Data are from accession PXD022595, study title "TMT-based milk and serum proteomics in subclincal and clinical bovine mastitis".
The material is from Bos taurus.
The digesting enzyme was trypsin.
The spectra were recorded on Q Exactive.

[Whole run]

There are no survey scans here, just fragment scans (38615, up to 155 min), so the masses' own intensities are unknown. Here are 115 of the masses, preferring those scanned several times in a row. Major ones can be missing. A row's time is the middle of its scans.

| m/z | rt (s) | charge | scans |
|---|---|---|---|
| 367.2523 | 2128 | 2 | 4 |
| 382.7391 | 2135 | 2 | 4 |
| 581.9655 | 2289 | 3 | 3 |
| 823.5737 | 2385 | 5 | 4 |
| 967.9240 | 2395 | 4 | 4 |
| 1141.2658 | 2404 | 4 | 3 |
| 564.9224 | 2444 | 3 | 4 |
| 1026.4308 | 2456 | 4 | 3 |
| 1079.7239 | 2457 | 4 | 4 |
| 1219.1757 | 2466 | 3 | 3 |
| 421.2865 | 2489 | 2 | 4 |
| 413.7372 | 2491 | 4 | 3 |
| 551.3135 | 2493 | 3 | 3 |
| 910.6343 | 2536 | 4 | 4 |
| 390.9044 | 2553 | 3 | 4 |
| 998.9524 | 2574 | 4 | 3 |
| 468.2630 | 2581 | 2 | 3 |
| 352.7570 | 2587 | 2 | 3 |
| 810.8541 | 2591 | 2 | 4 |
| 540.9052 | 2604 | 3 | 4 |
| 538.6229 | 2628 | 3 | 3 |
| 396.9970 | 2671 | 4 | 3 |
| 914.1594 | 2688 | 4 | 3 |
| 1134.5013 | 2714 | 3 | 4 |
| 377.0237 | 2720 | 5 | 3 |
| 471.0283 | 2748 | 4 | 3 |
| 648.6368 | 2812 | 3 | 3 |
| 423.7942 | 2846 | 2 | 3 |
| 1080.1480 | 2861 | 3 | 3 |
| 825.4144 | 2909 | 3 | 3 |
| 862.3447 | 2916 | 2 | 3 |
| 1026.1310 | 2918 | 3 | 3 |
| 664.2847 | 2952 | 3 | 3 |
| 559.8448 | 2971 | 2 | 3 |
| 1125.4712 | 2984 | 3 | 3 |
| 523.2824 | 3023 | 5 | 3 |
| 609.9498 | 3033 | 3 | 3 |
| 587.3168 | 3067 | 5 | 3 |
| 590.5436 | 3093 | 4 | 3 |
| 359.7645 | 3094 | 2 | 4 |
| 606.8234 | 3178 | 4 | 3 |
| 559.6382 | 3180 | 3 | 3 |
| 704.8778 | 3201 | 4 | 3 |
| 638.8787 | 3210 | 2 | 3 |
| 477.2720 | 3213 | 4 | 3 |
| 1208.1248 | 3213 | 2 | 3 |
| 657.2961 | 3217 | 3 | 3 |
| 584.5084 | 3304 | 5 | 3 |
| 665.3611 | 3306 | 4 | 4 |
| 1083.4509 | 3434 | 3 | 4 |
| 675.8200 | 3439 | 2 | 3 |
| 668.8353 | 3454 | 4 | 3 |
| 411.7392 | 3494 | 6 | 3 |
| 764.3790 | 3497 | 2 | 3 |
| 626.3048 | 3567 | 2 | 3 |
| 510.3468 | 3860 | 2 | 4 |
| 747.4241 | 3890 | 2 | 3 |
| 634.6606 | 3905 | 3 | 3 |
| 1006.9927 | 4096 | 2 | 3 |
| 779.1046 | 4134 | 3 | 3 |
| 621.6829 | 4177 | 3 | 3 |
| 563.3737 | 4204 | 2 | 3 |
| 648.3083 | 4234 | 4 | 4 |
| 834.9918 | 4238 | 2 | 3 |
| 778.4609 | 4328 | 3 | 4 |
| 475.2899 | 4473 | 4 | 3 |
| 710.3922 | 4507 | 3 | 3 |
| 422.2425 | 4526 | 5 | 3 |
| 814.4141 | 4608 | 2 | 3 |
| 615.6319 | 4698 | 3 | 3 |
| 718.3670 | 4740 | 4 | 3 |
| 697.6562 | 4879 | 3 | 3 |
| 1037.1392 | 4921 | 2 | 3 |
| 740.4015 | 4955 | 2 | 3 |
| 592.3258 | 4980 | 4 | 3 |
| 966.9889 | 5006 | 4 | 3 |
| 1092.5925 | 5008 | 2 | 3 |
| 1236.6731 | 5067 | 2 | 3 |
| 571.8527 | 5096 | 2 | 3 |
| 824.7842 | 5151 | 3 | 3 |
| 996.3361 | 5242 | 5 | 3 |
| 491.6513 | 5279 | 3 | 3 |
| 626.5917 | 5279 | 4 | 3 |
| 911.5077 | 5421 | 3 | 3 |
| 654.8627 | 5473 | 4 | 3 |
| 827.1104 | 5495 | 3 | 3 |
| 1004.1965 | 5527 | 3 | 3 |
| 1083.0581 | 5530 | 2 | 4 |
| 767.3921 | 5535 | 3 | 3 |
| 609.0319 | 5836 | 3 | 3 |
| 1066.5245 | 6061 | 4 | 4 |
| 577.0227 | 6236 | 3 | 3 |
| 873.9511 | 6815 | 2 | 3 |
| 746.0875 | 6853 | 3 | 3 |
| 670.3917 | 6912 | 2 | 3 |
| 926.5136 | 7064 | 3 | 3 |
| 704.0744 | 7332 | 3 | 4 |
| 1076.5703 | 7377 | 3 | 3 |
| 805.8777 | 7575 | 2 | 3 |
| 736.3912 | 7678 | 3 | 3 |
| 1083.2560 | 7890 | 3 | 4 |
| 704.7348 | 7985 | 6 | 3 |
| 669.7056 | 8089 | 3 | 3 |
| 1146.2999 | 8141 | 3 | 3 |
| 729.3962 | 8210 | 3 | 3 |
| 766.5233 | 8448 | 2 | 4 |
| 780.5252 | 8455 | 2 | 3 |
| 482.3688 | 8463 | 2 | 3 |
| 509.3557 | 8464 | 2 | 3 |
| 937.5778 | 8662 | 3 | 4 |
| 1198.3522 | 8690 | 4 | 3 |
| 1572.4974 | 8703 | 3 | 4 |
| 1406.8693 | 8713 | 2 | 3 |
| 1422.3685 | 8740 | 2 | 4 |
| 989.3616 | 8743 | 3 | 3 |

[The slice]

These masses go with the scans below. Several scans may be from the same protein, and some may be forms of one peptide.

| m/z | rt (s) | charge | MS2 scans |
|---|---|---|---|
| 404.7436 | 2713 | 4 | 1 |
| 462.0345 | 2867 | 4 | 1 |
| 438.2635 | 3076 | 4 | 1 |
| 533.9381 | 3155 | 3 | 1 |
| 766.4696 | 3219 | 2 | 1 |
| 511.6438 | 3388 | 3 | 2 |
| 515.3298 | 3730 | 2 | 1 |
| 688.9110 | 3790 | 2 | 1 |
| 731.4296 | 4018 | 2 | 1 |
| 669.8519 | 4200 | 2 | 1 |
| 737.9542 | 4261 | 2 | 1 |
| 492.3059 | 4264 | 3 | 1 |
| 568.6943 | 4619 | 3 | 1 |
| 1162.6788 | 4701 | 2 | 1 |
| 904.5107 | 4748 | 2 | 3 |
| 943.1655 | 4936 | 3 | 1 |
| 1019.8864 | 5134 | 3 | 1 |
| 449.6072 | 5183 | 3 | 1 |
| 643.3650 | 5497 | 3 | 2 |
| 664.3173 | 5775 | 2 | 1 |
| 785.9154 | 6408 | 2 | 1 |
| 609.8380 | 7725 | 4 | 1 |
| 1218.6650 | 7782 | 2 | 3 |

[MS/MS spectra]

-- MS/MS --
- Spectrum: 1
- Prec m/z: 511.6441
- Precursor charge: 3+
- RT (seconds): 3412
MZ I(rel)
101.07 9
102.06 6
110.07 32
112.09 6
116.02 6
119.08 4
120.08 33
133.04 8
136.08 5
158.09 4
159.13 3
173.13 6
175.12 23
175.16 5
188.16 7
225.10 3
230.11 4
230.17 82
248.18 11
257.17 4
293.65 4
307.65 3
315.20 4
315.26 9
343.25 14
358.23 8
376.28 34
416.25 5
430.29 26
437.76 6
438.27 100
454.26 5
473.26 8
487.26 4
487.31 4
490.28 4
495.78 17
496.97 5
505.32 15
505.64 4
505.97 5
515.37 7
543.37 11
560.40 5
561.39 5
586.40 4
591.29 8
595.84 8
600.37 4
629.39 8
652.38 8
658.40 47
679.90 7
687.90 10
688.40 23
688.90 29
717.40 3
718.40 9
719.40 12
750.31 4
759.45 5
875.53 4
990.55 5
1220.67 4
Ion assignments: 175.12 = y1; 875.53 = y5; 438.27 = y5²⁺; 990.55 = y6; 495.78 = y6²⁺; 595.84 = y8²⁺; 343.25 = b1; 430.29 = b2; 543.37 = b3; 658.40 = b4; 759.45 = b5; 679.90 = b8²⁺; 158.09 = y1-NH3; 629.39 = y3-NH3; 315.20 = y3-NH3²⁺; 487.26 = y6-NH3²⁺; 315.26 = a1; 515.37 = a3; 505.64 = parent-H2O³⁺; 505.97 = parent-NH3³⁺; 600.37 = int QNK[TMT6plex]; 101.07 = Q immonium; 112.09 = R-NH3 immonium; 230.17 = tag ion
Interpretation: [TMT6plex]-LSIN[Deamidated]TQNK[TMT6plex]R
Confidence: near certain
Also possible: none in contention

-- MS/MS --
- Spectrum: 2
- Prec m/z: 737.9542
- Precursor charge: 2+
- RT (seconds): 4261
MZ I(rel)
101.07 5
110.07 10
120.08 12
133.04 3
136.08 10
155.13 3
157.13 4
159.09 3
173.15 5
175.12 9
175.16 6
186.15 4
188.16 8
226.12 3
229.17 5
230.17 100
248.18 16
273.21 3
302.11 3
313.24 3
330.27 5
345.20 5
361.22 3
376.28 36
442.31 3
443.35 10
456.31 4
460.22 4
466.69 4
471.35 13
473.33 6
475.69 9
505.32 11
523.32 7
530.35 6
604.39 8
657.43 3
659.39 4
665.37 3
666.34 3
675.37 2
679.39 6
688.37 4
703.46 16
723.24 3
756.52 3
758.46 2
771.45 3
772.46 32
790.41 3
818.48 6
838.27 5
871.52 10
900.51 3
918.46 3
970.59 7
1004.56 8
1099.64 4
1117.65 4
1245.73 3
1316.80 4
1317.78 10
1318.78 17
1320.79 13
Ion assignments: 376.28 = y1; 505.32 = y2; 604.39 = y3; 703.46 = y4; 818.48 = y5; 1004.56 = y6; 1117.65 = y7; 471.35 = b2; 657.43 = b3; 772.46 = b4; 871.52 = b5; 970.59 = b6; 1099.64 = b7; 330.27 = a1; 443.35 = a2; 159.09 = W immonium; 230.17 = tag ion
Interpretation: K[TMT6plex]IWDVVEK[TMT6plex]
Confidence: very likely
Also possible: [TMT6plex]-KIWDVVEK[TMT6plex] (long shot)
Localization is not certain.

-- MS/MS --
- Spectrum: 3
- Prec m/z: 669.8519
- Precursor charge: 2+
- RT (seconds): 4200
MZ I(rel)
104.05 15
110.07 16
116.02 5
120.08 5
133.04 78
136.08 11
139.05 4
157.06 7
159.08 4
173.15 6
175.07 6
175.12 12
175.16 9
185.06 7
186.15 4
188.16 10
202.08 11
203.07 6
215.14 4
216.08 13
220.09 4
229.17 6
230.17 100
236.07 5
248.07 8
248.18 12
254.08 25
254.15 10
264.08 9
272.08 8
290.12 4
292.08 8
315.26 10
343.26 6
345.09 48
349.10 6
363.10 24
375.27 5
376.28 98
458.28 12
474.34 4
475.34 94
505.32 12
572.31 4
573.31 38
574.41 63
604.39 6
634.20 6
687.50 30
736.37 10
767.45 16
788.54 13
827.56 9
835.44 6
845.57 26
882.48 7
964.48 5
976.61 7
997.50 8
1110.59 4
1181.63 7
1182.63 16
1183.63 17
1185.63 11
Ion assignments: 376.28 = y1; 475.34 = y2; 574.41 = y3; 687.50 = y4; 788.54 = y5; 845.57 = y6; 976.61 = y7; 203.07 = b2; 363.10 = b3; 827.56 = y6-H2O; 185.06 = b2-H2O; 345.09 = b3-H2O; 634.20 = b6-H2O; 175.07 = a2; 159.08 = int GT; 215.14 = int TL; 248.07 = int SC[Carbamidomethyl]; 264.08 = int C[Carbamidomethyl]M-CO; 290.12 = int MGT; 292.08 = int C[Carbamidomethyl]M; 349.10 = int C[Carbamidomethyl]MG; 104.05 = M immonium; 133.04 = C(cam) immonium; 230.17 = tag ion
Interpretation: DSC[Carbamidomethyl]MGTLVVK[TMT6plex]
Confidence: near certain
Also possible: none in contention

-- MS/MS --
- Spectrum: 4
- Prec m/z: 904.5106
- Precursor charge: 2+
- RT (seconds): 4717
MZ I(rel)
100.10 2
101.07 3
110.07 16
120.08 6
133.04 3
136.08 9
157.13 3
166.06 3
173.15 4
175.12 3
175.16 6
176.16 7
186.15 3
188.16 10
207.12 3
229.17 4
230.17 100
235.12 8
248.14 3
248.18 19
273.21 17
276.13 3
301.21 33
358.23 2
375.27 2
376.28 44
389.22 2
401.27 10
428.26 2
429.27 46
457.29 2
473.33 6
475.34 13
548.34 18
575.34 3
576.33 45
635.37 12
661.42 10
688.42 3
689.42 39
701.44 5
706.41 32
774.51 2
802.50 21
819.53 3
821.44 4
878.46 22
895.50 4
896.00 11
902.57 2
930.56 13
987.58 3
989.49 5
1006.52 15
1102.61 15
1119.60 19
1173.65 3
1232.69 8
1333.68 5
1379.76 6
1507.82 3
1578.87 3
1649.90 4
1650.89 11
Ion assignments: 376.28 = y1; 475.34 = y2; 635.37 = y3; 706.41 = y4; 821.44 = y5; 878.46 = y6; 1006.52 = y7; 1119.60 = y8; 1232.69 = y9; 1379.76 = y10; 1507.82 = y11; 301.21 = b1; 429.27 = b2; 576.33 = b3; 689.42 = b4; 802.50 = b5; 930.56 = b6; 987.58 = b7; 1102.61 = b8; 1173.65 = b9; 1333.68 = b10; 989.49 = y7-NH3; 273.21 = a1; 401.27 = a2; 548.34 = a3; 661.42 = a4; 774.51 = a5; 895.50 = parent-H2O²⁺; 896.00 = parent-NH3²⁺; 276.13 = int QF; 389.22 = int QFI; 101.07 = Q immonium; 120.08 = F immonium; 133.04 = C(cam) immonium; 230.17 = tag ion
Interpretation: [TMT6plex]-AQFILQGDAC[Carbamidomethyl]VK[TMT6plex]
Confidence: near certain
Also possible: none in contention

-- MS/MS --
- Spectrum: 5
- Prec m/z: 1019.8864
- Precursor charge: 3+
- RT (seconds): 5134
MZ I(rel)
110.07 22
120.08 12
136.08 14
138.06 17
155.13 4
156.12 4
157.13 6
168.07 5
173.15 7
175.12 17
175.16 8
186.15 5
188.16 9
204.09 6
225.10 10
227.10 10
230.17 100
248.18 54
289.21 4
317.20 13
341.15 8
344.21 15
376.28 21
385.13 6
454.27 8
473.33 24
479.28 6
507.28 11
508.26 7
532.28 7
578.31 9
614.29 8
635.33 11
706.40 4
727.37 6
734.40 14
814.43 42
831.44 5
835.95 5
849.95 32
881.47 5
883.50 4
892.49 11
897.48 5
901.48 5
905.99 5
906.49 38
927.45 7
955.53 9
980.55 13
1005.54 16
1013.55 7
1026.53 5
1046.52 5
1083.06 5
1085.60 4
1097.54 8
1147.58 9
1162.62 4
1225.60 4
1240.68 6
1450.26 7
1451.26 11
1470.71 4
Ion assignments: 175.12 = y1; 532.28 = y4; 1046.52 = y9; 1147.58 = y10; 980.55 = y16²⁺; 344.21 = b1; 507.28 = b2; 578.31 = b3; 635.33 = b4; 734.40 = b5; 881.47 = b6; 1097.54 = b8; 1225.60 = b10; 955.53 = b14²⁺; 479.28 = a2; 706.40 = a5; 1013.55 = parent-H2O³⁺; 120.08 = F immonium; 136.08 = Y immonium; 230.17 = tag ion
Interpretation: [TMT6plex]-NYAGVFTDAGLTLK[TMT6plex]TSQGLETQQR picked at isotope +1
Confidence: near certain
Also possible: none in contention

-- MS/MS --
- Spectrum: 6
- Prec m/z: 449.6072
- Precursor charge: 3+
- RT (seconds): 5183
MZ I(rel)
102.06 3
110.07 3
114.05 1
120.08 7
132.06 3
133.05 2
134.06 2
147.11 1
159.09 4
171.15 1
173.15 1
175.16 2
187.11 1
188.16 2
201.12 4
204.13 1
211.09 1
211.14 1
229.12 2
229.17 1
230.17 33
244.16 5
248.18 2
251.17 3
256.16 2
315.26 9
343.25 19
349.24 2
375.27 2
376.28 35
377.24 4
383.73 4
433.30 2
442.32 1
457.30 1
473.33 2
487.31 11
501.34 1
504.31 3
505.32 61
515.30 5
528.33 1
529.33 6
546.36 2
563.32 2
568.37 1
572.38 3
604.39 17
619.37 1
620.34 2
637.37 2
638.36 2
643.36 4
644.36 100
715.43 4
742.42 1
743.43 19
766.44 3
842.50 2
Compared with scan 2, this peptide measures about 128.09 Da lighter. The peaks in common include that scan's y1, y2 and y3. Shifted by that mass: that scan's b2 to 343.25 (b1 here), b3 to 529.33 (b2 here), b4 to 644.36 (b3 here), b5 to 743.43 (b4 here), b6 to 842.50 (b5 here).
Ion assignments: 376.28 = y1; 505.32 = y2; 604.39 = y3; 343.25 = b1; 529.33 = b2; 644.36 = b3; 743.43 = b4; 842.50 = b5; 487.31 = y2-H2O; 244.16 = y2-H2O²⁺; 315.26 = a1; 501.34 = a2; 715.43 = a4; 201.12 = int VE-CO; 229.12 = int VE; 102.06 = E immonium; 159.09 = W immonium; 230.17 = tag ion
Interpretation: [TMT6plex]-IWDVVEK[TMT6plex]
Confidence: near certain
Also possible: none in contention

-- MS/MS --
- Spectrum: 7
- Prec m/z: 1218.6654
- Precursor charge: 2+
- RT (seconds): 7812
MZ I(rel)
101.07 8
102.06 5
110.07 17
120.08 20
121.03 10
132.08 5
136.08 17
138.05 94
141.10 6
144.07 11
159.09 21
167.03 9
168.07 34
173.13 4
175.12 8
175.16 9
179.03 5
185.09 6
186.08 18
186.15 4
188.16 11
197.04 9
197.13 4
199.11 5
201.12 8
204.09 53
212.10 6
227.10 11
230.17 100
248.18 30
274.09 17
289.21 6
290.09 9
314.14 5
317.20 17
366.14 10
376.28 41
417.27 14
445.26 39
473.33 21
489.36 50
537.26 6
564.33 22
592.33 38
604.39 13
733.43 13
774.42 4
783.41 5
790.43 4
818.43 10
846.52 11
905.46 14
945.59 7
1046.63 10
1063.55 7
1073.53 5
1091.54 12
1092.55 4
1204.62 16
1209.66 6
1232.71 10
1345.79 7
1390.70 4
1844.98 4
Ion assignments: 376.28 = y1; 489.36 = y2; 604.39 = y3; 733.43 = y4; 846.52 = y5; 945.59 = y6; 1046.63 = y7; 1232.71 = y8; 1345.79 = y9; 1844.98 = y13; 317.20 = b1; 445.26 = b2; 592.33 = b3; 818.43 = b5; 905.46 = b6; 1091.54 = b7; 1204.62 = b8; 1390.70 = b9; 1073.53 = b7-H2O; 289.21 = a1; 417.27 = a2; 564.33 = a3; 790.43 = a5; 1209.66 = parent-H2O²⁺; 173.13 = int TV-CO; 199.11 = int PE-CO; 201.12 = int TV; 227.10 = int PE; 314.14 = int PES; 101.07 = Q immonium; 102.06 = E immonium; 120.08 = F immonium; 159.09 = W immonium; 230.17 = tag ion
Interpretation: [TMT6plex]-SQFPESWLWTVIEDLK[TMT6plex]
Confidence: near certain
Also possible: none in contention

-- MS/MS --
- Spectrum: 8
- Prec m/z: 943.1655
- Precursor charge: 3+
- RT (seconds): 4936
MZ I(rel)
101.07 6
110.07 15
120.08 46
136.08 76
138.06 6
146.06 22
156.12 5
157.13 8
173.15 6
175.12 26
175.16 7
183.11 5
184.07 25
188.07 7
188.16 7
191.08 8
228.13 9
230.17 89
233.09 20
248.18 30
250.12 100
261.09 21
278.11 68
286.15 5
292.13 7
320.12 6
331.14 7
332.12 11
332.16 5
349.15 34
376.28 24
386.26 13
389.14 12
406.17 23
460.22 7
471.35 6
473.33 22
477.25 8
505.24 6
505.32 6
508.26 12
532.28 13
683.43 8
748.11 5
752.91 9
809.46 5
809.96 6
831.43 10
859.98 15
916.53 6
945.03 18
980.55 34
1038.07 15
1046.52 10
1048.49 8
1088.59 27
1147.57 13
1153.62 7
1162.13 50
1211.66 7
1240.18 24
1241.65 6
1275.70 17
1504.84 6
Ion assignments: 175.12 = y1; 532.28 = y4; 831.43 = y7; 1046.52 = y9; 1147.57 = y10; 1504.84 = y11; 752.91 = y11²⁺; 809.46 = y12²⁺; 859.98 = y13²⁺; 916.53 = y14²⁺; 945.03 = y15²⁺; 980.55 = y16²⁺; 1038.07 = y17²⁺; 1088.59 = y18²⁺; 1162.13 = y19²⁺; 1211.66 = y20²⁺; 1240.18 = y21²⁺; 1275.70 = y22²⁺; 278.11 = b2; 349.15 = b3; 406.17 = b4; 505.24 = b5; 286.15 = y2-NH3; 1153.62 = y19-NH3²⁺; 261.09 = b2-NH3; 331.14 = b3-H2O; 332.12 = b3-NH3; 389.14 = b4-NH3; 250.12 = a2; 477.25 = a5; 228.13 = int AGV; 292.13 = int YAG; 471.35 = int LK[TMT6plex]; 101.07 = Q immonium; 120.08 = F immonium; 136.08 = Y immonium; 230.17 = tag ion; 809.96 = y12²⁺ isotope
Interpretation: NYAGVFTDAGLTLK[TMT6plex]TSQGLETQQR
Confidence: near certain
Also possible: none in contention

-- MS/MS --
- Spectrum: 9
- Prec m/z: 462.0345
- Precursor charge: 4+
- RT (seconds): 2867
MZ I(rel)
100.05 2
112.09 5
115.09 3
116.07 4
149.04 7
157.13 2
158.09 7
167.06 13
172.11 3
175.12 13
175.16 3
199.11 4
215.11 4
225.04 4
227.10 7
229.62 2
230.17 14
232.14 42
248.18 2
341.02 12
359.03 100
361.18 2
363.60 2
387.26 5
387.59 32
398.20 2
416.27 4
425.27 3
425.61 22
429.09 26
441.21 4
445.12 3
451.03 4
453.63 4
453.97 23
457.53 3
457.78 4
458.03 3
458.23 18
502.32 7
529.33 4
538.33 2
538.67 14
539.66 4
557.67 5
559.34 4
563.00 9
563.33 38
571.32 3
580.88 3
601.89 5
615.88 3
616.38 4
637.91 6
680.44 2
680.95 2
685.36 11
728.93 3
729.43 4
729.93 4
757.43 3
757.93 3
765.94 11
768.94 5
Ion assignments: 175.12 = y1; 232.14 = y2; 361.18 = y3; 458.23 = y4; 229.62 = y4²⁺; 571.32 = y5; 685.36 = y6; 580.88 = b4²⁺; 387.59 = b4³⁺; 637.91 = b5²⁺; 425.61 = b5³⁺; 538.67 = b8³⁺; 557.67 = b9³⁺; 158.09 = y1-NH3; 215.11 = y2-NH3; 441.21 = y4-NH3; 457.53 = parent-H2O⁴⁺; 457.78 = parent-NH3⁴⁺; 112.09 = R-NH3 immonium; 230.17 = tag ion; 458.03 = parent-NH3⁴⁺ isotope
Interpretation: [TMT6plex]-TK[TMT6plex]K[TMT6plex]DNIPEGR
Confidence: near certain
Also possible: none in contention

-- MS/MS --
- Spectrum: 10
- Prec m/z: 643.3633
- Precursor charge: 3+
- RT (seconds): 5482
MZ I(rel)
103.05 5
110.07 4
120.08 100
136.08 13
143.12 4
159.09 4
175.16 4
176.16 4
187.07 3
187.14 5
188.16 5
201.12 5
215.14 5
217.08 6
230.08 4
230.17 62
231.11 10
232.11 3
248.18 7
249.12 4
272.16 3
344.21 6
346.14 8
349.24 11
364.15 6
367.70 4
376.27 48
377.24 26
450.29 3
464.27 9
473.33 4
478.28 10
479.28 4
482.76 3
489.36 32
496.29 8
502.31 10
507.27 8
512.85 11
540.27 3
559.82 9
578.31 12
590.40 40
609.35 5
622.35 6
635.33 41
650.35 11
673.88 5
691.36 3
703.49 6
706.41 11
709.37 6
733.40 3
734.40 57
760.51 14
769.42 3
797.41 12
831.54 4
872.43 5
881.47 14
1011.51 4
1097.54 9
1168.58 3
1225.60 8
Ion assignments: 376.27 = y1; 489.36 = y2; 590.40 = y3; 703.49 = y4; 760.51 = y5; 831.54 = y6; 344.21 = b1; 507.27 = b2; 578.31 = b3; 635.33 = b4; 734.40 = b5; 881.47 = b6; 1097.54 = b8; 1168.58 = b9; 1225.60 = b10; 479.28 = a2; 706.41 = a5; 187.07 = int DA; 187.14 = int LT-CO; 215.14 = int LT; 217.08 = int TD; 231.11 = int FT-H2O; 249.12 = int FT; 346.14 = int FTD-H2O; 364.15 = int FTD; 120.08 = F immonium; 136.08 = Y immonium; 230.17 = tag ion
Interpretation: [TMT6plex]-NYAGVFTDAGLTLK[TMT6plex]
Confidence: very likely
Also possible: none in contention

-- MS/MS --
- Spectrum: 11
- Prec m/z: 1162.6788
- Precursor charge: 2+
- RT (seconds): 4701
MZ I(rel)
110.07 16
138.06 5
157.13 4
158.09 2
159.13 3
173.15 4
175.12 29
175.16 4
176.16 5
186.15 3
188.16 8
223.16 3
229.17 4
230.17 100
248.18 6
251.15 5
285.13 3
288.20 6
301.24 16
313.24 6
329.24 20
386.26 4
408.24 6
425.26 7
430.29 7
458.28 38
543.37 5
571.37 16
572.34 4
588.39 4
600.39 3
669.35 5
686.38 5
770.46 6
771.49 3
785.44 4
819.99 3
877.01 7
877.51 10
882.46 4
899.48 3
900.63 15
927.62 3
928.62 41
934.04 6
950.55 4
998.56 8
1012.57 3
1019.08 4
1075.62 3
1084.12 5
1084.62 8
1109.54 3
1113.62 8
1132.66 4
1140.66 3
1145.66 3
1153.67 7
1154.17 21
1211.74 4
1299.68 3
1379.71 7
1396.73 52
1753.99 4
Ion assignments: 175.12 = y1; 288.20 = y2; 425.26 = y3; 572.34 = y4; 686.38 = y5; 785.44 = y6; 899.48 = y7; 1012.57 = y8; 1113.62 = y9; 1299.68 = y11; 1396.73 = y12; 1753.99 = y13; 934.04 = y14²⁺; 998.56 = y15²⁺; 329.24 = b1; 458.28 = b2; 571.37 = b3; 928.62 = b4; 1211.74 = b7; 770.46 = b10²⁺; 819.99 = b11²⁺; 877.01 = b12²⁺; 950.55 = b13²⁺; 1019.08 = b14²⁺; 1075.62 = b15²⁺; 158.09 = y1-NH3; 408.24 = y3-NH3; 669.35 = y5-NH3; 882.46 = y7-NH3; 1379.71 = y12-NH3; 301.24 = a1; 430.29 = a2; 543.37 = a3; 900.63 = a4; 1153.67 = parent-H2O²⁺; 1154.17 = parent-NH3²⁺; 223.16 = int HL-CO; 251.15 = int HL; 285.13 = int FH; 600.39 = int ELK[TMT6plex]; 110.07 = H immonium; 230.17 = tag ion; 877.51 = b12²⁺ isotope
Interpretation: [TMT6plex]-VELK[TMT6plex]PGETLNVNFHLR
Confidence: near certain
Also possible: none in contention

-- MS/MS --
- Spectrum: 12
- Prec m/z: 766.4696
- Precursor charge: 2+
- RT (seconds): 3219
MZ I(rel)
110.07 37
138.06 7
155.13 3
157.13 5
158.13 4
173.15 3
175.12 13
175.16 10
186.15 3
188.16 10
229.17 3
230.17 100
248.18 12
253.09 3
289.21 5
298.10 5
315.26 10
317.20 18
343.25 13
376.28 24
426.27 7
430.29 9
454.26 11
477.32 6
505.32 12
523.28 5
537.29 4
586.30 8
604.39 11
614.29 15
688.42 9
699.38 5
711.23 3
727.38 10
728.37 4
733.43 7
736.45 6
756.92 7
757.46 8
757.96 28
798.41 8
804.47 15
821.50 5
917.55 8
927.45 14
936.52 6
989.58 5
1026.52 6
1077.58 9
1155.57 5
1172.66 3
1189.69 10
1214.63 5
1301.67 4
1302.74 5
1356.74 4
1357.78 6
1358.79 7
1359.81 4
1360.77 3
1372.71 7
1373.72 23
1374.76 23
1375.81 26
Relative to scan 1, the neutral mass is about 0.99 Da lighter. Recurring here: that scan's b1, b2 and y1. Shifted by that mass: that scan's y6 to 989.58.
Ion assignments: 175.12 = y1; 989.58 = y6; 1189.69 = y8; 343.25 = b1; 430.29 = b2; 1172.66 = y8-NH3; 315.26 = a1; 757.46 = parent-H2O²⁺; 757.96 = parent-NH3²⁺; 230.17 = tag ion
Interpretation: [TMT6plex]-LSINTQNK[TMT6plex]R
Confidence: very likely
Also possible: none in contention
Further peaks fit a co-eluting peptide: [TMT6plex]-SHC[Carbamidomethyl]IAEVEK[TMT6plex] (2+), giving 376.28 = y1; 454.26 = b2; 505.32 = y2; 604.39 = y3; 614.29 = b3; 727.38 = b4; 733.43 = y4; 798.41 = b5; 804.47 = y5; 917.55 = y6; 927.45 = b6; 1026.52 = b7; 1077.58 = y7; 1155.57 = b8; 1214.63 = y8

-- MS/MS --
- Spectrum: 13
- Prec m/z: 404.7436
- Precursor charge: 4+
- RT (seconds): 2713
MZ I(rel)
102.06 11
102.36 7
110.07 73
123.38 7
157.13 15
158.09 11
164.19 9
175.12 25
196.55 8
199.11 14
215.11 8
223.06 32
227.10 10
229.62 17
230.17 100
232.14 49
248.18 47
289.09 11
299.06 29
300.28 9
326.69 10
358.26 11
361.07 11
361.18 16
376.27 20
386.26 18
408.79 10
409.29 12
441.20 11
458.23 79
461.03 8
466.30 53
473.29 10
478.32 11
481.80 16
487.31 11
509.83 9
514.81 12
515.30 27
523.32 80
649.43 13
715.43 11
Compared with scan 9, the neutral mass is about 229.16 Da lighter. Recurring here: that scan's y1, y2, y3, y4 and y4²⁺. Moved by the same mass, divided by the ion's charge: that scan's b4²⁺ to 466.30, b5²⁺ to 523.32.
Ion assignments: 175.12 = y1; 232.14 = y2; 361.18 = y3; 458.23 = y4; 229.62 = y4²⁺; 408.79 = b3²⁺; 466.30 = b4²⁺; 523.32 = b5²⁺; 158.09 = y1-NH3; 215.11 = y2-NH3; 441.20 = y4-NH3; 514.81 = b5-NH3²⁺; 102.06 = E immonium; 230.17 = tag ion
Interpretation: TK[TMT6plex]K[TMT6plex]DNIPEGR
Confidence: near certain
Also possible: none in contention

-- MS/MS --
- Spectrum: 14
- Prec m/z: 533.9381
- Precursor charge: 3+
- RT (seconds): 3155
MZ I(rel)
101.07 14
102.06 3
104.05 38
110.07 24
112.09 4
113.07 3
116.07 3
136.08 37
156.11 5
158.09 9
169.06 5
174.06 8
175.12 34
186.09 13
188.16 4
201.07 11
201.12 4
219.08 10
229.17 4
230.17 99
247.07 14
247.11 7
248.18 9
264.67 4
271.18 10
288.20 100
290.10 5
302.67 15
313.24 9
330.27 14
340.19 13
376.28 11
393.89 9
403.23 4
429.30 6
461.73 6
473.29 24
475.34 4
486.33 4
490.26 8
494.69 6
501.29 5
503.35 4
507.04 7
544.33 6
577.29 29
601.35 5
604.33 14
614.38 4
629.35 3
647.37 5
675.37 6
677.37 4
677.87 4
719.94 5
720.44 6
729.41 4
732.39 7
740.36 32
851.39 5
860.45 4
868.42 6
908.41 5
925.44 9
Ion assignments: 175.12 = y1; 288.20 = y2; 403.23 = y3; 490.26 = y4; 577.29 = y5; 740.36 = y6; 868.42 = y7; 925.44 = y8; 677.37 = y10²⁺; 247.07 = b2; 604.33 = b3; 302.67 = b3²⁺; 675.37 = b4; 732.39 = b5; 860.45 = b6; 158.09 = y1-NH3; 271.18 = y2-NH3; 851.39 = y7-NH3; 908.41 = y8-NH3; 219.08 = a2; 647.37 = a4; 186.09 = int GQ; 290.10 = int SSD; 429.30 = int K[TMT6plex]A; 473.29 = int DK[TMT6plex]; 486.33 = int K[TMT6plex]AG; 544.33 = int DK[TMT6plex]A; 601.35 = int DK[TMT6plex]AG; 614.38 = int K[TMT6plex]AGQ; 101.07 = Q immonium; 104.05 = M immonium; 112.09 = R-NH3 immonium; 136.08 = Y immonium; 230.17 = tag ion; 677.87 = y10²⁺ isotope
Interpretation: MDK[TMT6plex]AGQYSSDLR
Confidence: near certain
Also possible: none in contention

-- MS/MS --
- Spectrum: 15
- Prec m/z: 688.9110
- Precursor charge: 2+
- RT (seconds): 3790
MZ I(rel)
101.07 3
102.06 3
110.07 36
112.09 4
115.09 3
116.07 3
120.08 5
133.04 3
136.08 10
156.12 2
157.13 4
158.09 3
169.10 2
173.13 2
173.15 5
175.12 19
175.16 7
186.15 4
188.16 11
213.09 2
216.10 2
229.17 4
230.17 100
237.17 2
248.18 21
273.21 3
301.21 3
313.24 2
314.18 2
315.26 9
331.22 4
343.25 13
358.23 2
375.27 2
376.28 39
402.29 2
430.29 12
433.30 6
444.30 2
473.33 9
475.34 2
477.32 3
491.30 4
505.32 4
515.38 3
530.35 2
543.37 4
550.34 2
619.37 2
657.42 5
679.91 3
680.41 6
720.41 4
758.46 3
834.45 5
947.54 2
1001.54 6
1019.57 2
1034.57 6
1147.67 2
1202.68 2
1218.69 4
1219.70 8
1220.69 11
Compared with scan 1, this peptide measures about 156.10 Da lighter. The peaks in common include that scan's b1, b2 and b3. Moved by the same mass: scan 1's y6 to 834.45 (y5 here).
Ion assignments: 376.28 = y1; 491.30 = y2; 619.37 = y3; 720.41 = y4; 834.45 = y5; 947.54 = y6; 1034.57 = y7; 343.25 = b1; 430.29 = b2; 543.37 = b3; 657.42 = b4; 758.46 = b5; 1001.54 = b7; 315.26 = a1; 402.29 = a2; 515.38 = a3; 679.91 = parent-H2O²⁺; 680.41 = parent-NH3²⁺; 101.07 = Q immonium; 230.17 = tag ion
Interpretation: [TMT6plex]-LSINTQN[Deamidated]K[TMT6plex]
Confidence: near certain
Also possible: none in contention

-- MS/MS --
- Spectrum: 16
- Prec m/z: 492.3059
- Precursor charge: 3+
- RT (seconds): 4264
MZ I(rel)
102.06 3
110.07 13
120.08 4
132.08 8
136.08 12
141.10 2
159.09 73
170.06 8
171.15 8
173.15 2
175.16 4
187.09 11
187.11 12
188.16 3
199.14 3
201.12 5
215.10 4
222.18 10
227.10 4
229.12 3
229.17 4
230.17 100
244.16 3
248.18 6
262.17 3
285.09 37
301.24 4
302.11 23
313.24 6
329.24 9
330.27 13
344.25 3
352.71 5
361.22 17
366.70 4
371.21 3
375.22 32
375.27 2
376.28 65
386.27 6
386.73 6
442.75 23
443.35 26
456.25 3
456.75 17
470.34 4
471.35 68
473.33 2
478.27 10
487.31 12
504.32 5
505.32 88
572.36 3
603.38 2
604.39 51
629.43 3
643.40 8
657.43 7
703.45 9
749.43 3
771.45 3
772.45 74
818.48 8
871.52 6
The same neutral mass as scan 2, at another charge and at about the same time. The peaks in common include that scan's b3, b4, b5, y1, y2, y3, y4 and y5.
Ion assignments: 376.28 = y1; 505.32 = y2; 604.39 = y3; 703.45 = y4; 818.48 = y5; 471.35 = b2; 657.43 = b3; 772.45 = b4; 386.73 = b4²⁺; 871.52 = b5; 487.31 = y2-H2O; 244.16 = y2-H2O²⁺; 330.27 = a1; 443.35 = a2; 629.43 = a3; 171.15 = int VV-CO; 187.11 = int DV-CO; 199.14 = int VV; 201.12 = int VE-CO; 215.10 = int DV; 229.12 = int VE; 302.11 = int WD; 102.06 = E immonium; 159.09 = W immonium; 230.17 = tag ion
Interpretation: K[TMT6plex]IWDVVEK[TMT6plex]
Confidence: very likely
Also possible: none in contention

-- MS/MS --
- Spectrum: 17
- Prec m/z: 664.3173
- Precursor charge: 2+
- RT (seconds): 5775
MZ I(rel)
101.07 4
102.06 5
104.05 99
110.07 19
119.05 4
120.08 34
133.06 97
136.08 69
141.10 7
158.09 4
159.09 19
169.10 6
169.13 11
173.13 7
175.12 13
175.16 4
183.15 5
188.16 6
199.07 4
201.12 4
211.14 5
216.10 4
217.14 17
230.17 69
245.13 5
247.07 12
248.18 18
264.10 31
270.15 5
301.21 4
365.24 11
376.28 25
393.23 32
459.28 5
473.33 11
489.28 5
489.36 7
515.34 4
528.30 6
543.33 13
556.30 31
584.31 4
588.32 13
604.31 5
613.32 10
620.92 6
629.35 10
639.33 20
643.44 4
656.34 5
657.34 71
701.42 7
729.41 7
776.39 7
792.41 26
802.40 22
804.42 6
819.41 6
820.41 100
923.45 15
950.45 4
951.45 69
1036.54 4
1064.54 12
Ion assignments: 133.06 = y1; 264.10 = y2; 393.23 = b1; 556.30 = b2; 657.34 = b3; 820.41 = b4; 951.45 = b5; 1064.54 = b6; 247.07 = y2-NH3; 639.33 = b3-H2O; 802.40 = b4-H2O; 365.24 = a1; 528.30 = a2; 629.35 = a3; 792.41 = a4; 923.45 = a5; 1036.54 = a6; 217.14 = int MI-CO; 245.13 = int MI; 104.05 = M immonium; 136.08 = Y immonium; 230.17 = tag ion
Interpretation: [TMT6plex]-YYTYMIMN
Confidence: near certain
Also possible: none in contention

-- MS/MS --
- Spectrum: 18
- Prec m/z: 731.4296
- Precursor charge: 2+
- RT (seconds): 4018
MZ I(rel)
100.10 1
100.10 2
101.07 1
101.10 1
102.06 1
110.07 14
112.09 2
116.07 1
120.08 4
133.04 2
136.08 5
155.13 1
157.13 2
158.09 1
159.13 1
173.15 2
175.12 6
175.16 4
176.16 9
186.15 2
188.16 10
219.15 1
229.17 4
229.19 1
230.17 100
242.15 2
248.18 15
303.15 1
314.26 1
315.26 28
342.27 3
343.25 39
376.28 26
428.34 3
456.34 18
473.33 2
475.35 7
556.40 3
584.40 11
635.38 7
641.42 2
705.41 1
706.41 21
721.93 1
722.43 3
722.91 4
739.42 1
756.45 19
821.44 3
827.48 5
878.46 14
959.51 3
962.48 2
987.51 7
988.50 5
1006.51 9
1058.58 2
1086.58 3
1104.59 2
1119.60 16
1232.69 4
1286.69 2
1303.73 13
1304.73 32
Compared with scan 4, this peptide measures about 346.16 Da lighter. The peaks in common include scan 4's y1, y2, y3, y4, y5, y6, y7 and y8. Shifted by that mass: that scan's b4 to 343.25 (b1 here), b5 to 456.34 (b2 here), b6 to 584.40 (b3 here), b7 to 641.42 (b4 here), b8 to 756.45 (b5 here).
Ion assignments: 376.28 = y1; 475.35 = y2; 635.38 = y3; 706.41 = y4; 821.44 = y5; 878.46 = y6; 1006.51 = y7; 1119.60 = y8; 343.25 = b1; 456.34 = b2; 584.40 = b3; 641.42 = b4; 756.45 = b5; 827.48 = b6; 987.51 = b7; 1086.58 = b8; 988.50 = y7-H2O; 739.42 = b5-NH3; 315.26 = a1; 428.34 = a2; 556.40 = a3; 959.51 = a7; 1058.58 = a8; 722.43 = parent-H2O²⁺; 722.91 = parent-NH3²⁺; 242.15 = int LQ; 101.07 = Q immonium; 133.04 = C(cam) immonium; 230.17 = tag ion
Interpretation: [TMT6plex]-ILQGDAC[Carbamidomethyl]VK[TMT6plex]
Confidence: near certain
Also possible: none in contention

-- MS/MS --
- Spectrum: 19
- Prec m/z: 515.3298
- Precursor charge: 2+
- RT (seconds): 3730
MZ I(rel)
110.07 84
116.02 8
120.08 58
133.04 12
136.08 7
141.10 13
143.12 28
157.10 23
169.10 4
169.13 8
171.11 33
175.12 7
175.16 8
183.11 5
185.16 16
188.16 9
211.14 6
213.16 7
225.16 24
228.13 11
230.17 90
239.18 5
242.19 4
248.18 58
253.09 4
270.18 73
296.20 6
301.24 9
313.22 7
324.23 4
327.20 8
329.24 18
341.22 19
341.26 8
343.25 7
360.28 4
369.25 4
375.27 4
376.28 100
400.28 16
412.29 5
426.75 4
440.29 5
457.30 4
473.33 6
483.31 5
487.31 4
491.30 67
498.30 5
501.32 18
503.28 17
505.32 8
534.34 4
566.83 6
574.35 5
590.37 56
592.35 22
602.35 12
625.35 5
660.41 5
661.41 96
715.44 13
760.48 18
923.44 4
Ion assignments: 376.28 = y1; 491.30 = y2; 590.37 = y3; 661.41 = y4; 760.48 = y5; 157.10 = b2; 270.18 = b3; 369.25 = b4; 440.29 = b5; 242.19 = a3; 341.26 = a4; 341.22 = int GLVA; 230.17 = tag ion
Interpretation: VGLVAVDK[TMT6plex]
Confidence: near certain
Also possible: none in contention

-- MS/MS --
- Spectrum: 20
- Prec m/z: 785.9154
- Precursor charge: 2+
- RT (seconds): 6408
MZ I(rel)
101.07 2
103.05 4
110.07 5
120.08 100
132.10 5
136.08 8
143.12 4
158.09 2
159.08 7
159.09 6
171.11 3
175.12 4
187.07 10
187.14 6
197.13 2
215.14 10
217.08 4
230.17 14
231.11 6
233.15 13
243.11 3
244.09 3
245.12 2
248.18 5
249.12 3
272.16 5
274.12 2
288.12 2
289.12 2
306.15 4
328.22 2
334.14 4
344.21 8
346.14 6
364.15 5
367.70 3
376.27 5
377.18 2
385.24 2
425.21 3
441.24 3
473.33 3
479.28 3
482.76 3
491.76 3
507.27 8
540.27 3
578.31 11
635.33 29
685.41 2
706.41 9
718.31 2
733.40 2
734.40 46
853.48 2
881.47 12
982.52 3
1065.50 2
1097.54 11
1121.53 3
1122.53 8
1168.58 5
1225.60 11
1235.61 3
Compared with scan 10, the neutral mass is about 357.25 Da lighter. Recurring here: that scan's b2, b3, b4, b5, b6, b8, b9 and b10. Moved by the same mass: scan 10's y2 to 132.10 (y1 here), y3 to 233.15 (y2 here).
Ion assignments: 132.10 = y1; 233.15 = y2; 344.21 = b1; 507.27 = b2; 578.31 = b3; 635.33 = b4; 734.40 = b5; 881.47 = b6; 982.52 = b7; 1097.54 = b8; 1168.58 = b9; 1225.60 = b10; 215.14 = y2-H2O; 328.22 = y3-H2O; 385.24 = y4-H2O; 479.28 = a2; 706.41 = a5; 853.48 = a6; 143.12 = int GL-CO; 159.08 = int DA-CO; 171.11 = int GL; 187.07 = int DA; 217.08 = int TD; 231.11 = int FT-H2O; 244.09 = int DAG; 249.12 = int FT; 272.16 = int GLT; 288.12 = int TDA; 346.14 = int FTD-H2O; 364.15 = int FTD; 120.08 = F immonium; 136.08 = Y immonium; 230.17 = tag ion
Interpretation: [TMT6plex]-NYAGVFTDAGLTL
Confidence: near certain
Also possible: none in contention

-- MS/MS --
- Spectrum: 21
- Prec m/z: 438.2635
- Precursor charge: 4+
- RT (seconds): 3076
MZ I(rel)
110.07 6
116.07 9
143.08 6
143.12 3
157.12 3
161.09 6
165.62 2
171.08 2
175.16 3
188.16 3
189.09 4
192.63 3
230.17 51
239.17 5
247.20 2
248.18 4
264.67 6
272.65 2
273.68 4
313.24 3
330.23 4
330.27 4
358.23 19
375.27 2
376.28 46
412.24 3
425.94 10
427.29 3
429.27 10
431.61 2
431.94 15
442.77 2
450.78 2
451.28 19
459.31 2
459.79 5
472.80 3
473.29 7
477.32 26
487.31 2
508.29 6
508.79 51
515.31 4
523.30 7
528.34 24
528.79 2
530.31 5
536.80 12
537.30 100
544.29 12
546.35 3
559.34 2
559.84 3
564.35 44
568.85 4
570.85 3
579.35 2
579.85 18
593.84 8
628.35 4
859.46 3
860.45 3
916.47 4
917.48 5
Ion assignments: 376.28 = y1; 477.32 = y2; 239.17 = y2²⁺; 564.35 = y3; 358.23 = b1; 429.27 = b2; 544.29 = b3; 451.28 = b4²⁺; 508.79 = b5²⁺; 537.30 = b6²⁺; 593.84 = b7²⁺; 459.31 = y2-H2O; 546.35 = y3-H2O; 273.68 = y3-H2O²⁺; 412.24 = b2-NH3; 442.77 = b4-NH3²⁺; 528.79 = b6-NH3²⁺; 628.35 = b8-H2O²⁺; 330.23 = a1; 161.09 = int ST-CO; 171.08 = int ST-H2O; 189.09 = int ST; 473.29 = int DK[TMT6plex]; 530.31 = int K[TMT6plex]N[Deamidated]G; 230.17 = tag ion
Interpretation: [TMT6plex]-QADK[TMT6plex]N[Deamidated]GISTK[TMT6plex]
Confidence: near certain
Also possible: none in contention

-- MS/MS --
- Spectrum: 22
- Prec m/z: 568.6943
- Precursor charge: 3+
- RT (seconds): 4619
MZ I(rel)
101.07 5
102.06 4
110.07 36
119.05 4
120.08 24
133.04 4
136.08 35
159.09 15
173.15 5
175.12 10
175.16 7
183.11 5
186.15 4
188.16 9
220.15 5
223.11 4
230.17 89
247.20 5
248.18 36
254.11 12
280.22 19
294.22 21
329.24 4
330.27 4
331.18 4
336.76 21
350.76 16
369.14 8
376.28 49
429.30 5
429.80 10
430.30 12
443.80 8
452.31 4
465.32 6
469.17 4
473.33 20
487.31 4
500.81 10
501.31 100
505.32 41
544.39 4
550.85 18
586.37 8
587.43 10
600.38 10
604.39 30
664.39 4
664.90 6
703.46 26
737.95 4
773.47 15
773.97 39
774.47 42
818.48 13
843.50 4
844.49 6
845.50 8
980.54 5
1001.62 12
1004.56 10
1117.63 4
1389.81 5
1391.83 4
Relative to scan 16, this peptide measures about 229.17 Da heavier. Shared peaks include that scan's y1, y2, y3, y4 and y5. Moved by the same mass, divided by the ion's charge: that scan's b4 to 1001.62, b4²⁺ to 501.31.
Ion assignments: 376.28 = y1; 505.32 = y2; 604.39 = y3; 703.46 = y4; 818.48 = y5; 1004.56 = y6; 587.43 = b1; 294.22 = b1²⁺; 350.76 = b2²⁺; 443.80 = b3²⁺; 1001.62 = b4; 501.31 = b4²⁺; 550.85 = b5²⁺; 600.38 = b6²⁺; 664.90 = b7²⁺; 586.37 = y3-H2O; 102.06 = E immonium; 159.09 = W immonium; 230.17 = tag ion
Interpretation: [TMT6plex]-K[TMT6plex]IWDVVEK[TMT6plex]
Confidence: near certain
Also possible: none in contention

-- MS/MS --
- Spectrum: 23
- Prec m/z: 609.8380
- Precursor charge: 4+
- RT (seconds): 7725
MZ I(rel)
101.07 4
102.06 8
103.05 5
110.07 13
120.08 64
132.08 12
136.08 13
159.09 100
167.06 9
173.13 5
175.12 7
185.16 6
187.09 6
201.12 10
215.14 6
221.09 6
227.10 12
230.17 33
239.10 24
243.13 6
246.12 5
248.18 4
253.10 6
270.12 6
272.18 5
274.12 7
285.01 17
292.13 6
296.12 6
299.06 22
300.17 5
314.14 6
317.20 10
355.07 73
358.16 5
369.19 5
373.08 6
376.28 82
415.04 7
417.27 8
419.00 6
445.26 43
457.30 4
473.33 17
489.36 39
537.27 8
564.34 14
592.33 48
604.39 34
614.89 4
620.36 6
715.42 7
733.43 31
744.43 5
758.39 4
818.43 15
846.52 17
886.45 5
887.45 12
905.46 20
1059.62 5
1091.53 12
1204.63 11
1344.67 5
The same neutral mass as scan 7, in a different charge state. Shared peaks include scan 7's b6, b7, b8, y1, y2, y3, y4 and y5.
Ion assignments: 376.28 = y1; 489.36 = y2; 604.39 = y3; 733.43 = y4; 846.52 = y5; 317.20 = b1; 445.26 = b2; 592.33 = b3; 818.43 = b5; 905.46 = b6; 1091.53 = b7; 1204.63 = b8; 715.42 = y4-H2O; 887.45 = b6-H2O; 417.27 = a2; 564.34 = a3; 173.13 = int TV-CO; 201.12 = int TV; 215.14 = int IE-CO; 227.10 = int PE; 243.13 = int IE; 246.12 = int SW-CO; 272.18 = int WL-CO; 274.12 = int SW; 296.12 = int PES-H2O; 300.17 = int WL; 314.14 = int PES; 358.16 = int IED; 101.07 = Q immonium; 102.06 = E immonium; 120.08 = F immonium; 159.09 = W immonium; 230.17 = tag ion
Interpretation: [TMT6plex]-SQFPESWLWTVIEDLK[TMT6plex]
Confidence: near certain
Also possible: none in contention

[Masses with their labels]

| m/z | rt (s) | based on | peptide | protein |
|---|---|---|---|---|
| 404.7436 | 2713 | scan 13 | TK[TMT6plex]K[TMT6plex]DNIPEGR | C3 |
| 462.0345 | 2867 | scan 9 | [TMT6plex]-TK[TMT6plex]K[TMT6plex]DNIPEGR | C3 |
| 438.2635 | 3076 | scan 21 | [TMT6plex]-QADK[TMT6plex]N[Deamidated]GISTK[TMT6plex] | C3 |
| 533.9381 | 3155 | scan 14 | MDK[TMT6plex]AGQYSSDLR | C3 |
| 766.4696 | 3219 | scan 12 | [TMT6plex]-LSINTQNK[TMT6plex]R | C3 |
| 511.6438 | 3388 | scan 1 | [TMT6plex]-LSIN[Deamidated]TQNK[TMT6plex]R | C3 |
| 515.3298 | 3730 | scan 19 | VGLVAVDK[TMT6plex] | C3 |
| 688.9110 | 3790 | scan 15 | [TMT6plex]-LSINTQN[Deamidated]K[TMT6plex] | C3 |
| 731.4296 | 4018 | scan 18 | [TMT6plex]-ILQGDAC[Carbamidomethyl]VK[TMT6plex] | C3 |
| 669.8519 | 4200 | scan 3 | DSC[Carbamidomethyl]MGTLVVK[TMT6plex] | C3 |
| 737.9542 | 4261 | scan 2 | K[TMT6plex]IWDVVEK[TMT6plex] (site uncertain) | C3 |
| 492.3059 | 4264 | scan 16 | K[TMT6plex]IWDVVEK[TMT6plex] | C3 |
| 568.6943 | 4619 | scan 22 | [TMT6plex]-K[TMT6plex]IWDVVEK[TMT6plex] | C3 |
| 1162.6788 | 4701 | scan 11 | [TMT6plex]-VELK[TMT6plex]PGETLNVNFHLR | C3 |
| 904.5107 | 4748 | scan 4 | [TMT6plex]-AQFILQGDAC[Carbamidomethyl]VK[TMT6plex] | C3 |
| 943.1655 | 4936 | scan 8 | NYAGVFTDAGLTLK[TMT6plex]TSQGLETQQR | C3 |
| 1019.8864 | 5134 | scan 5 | [TMT6plex]-NYAGVFTDAGLTLK[TMT6plex]TSQGLETQQR picked at isotope +1 | C3 |
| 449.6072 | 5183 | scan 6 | [TMT6plex]-IWDVVEK[TMT6plex] | C3 |
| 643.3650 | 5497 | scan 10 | [TMT6plex]-NYAGVFTDAGLTLK[TMT6plex] | C3 |
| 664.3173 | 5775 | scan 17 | [TMT6plex]-YYTYMIMN | C3 |
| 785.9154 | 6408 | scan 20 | [TMT6plex]-NYAGVFTDAGLTL | C3 |
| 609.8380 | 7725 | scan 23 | [TMT6plex]-SQFPESWLWTVIEDLK[TMT6plex] | C3 |
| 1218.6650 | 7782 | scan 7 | [TMT6plex]-SQFPESWLWTVIEDLK[TMT6plex] | C3 |

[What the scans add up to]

- Scans 1, 2, 3, 4, 5, 6, 7, 8, 9, 10, 11, 12, 13, 14, 15, 16, 17, 18, 19, 20, 21, 22 and 23: 17 peptides of Complement C3 (C3, Q2UVX4). These scans cover residues 407-415, 424-433, 461-476, 487-494, 555-564, 591-598, 613-620, 632-655, 678-689, 709-720 and 763-788 of its 1661 residues.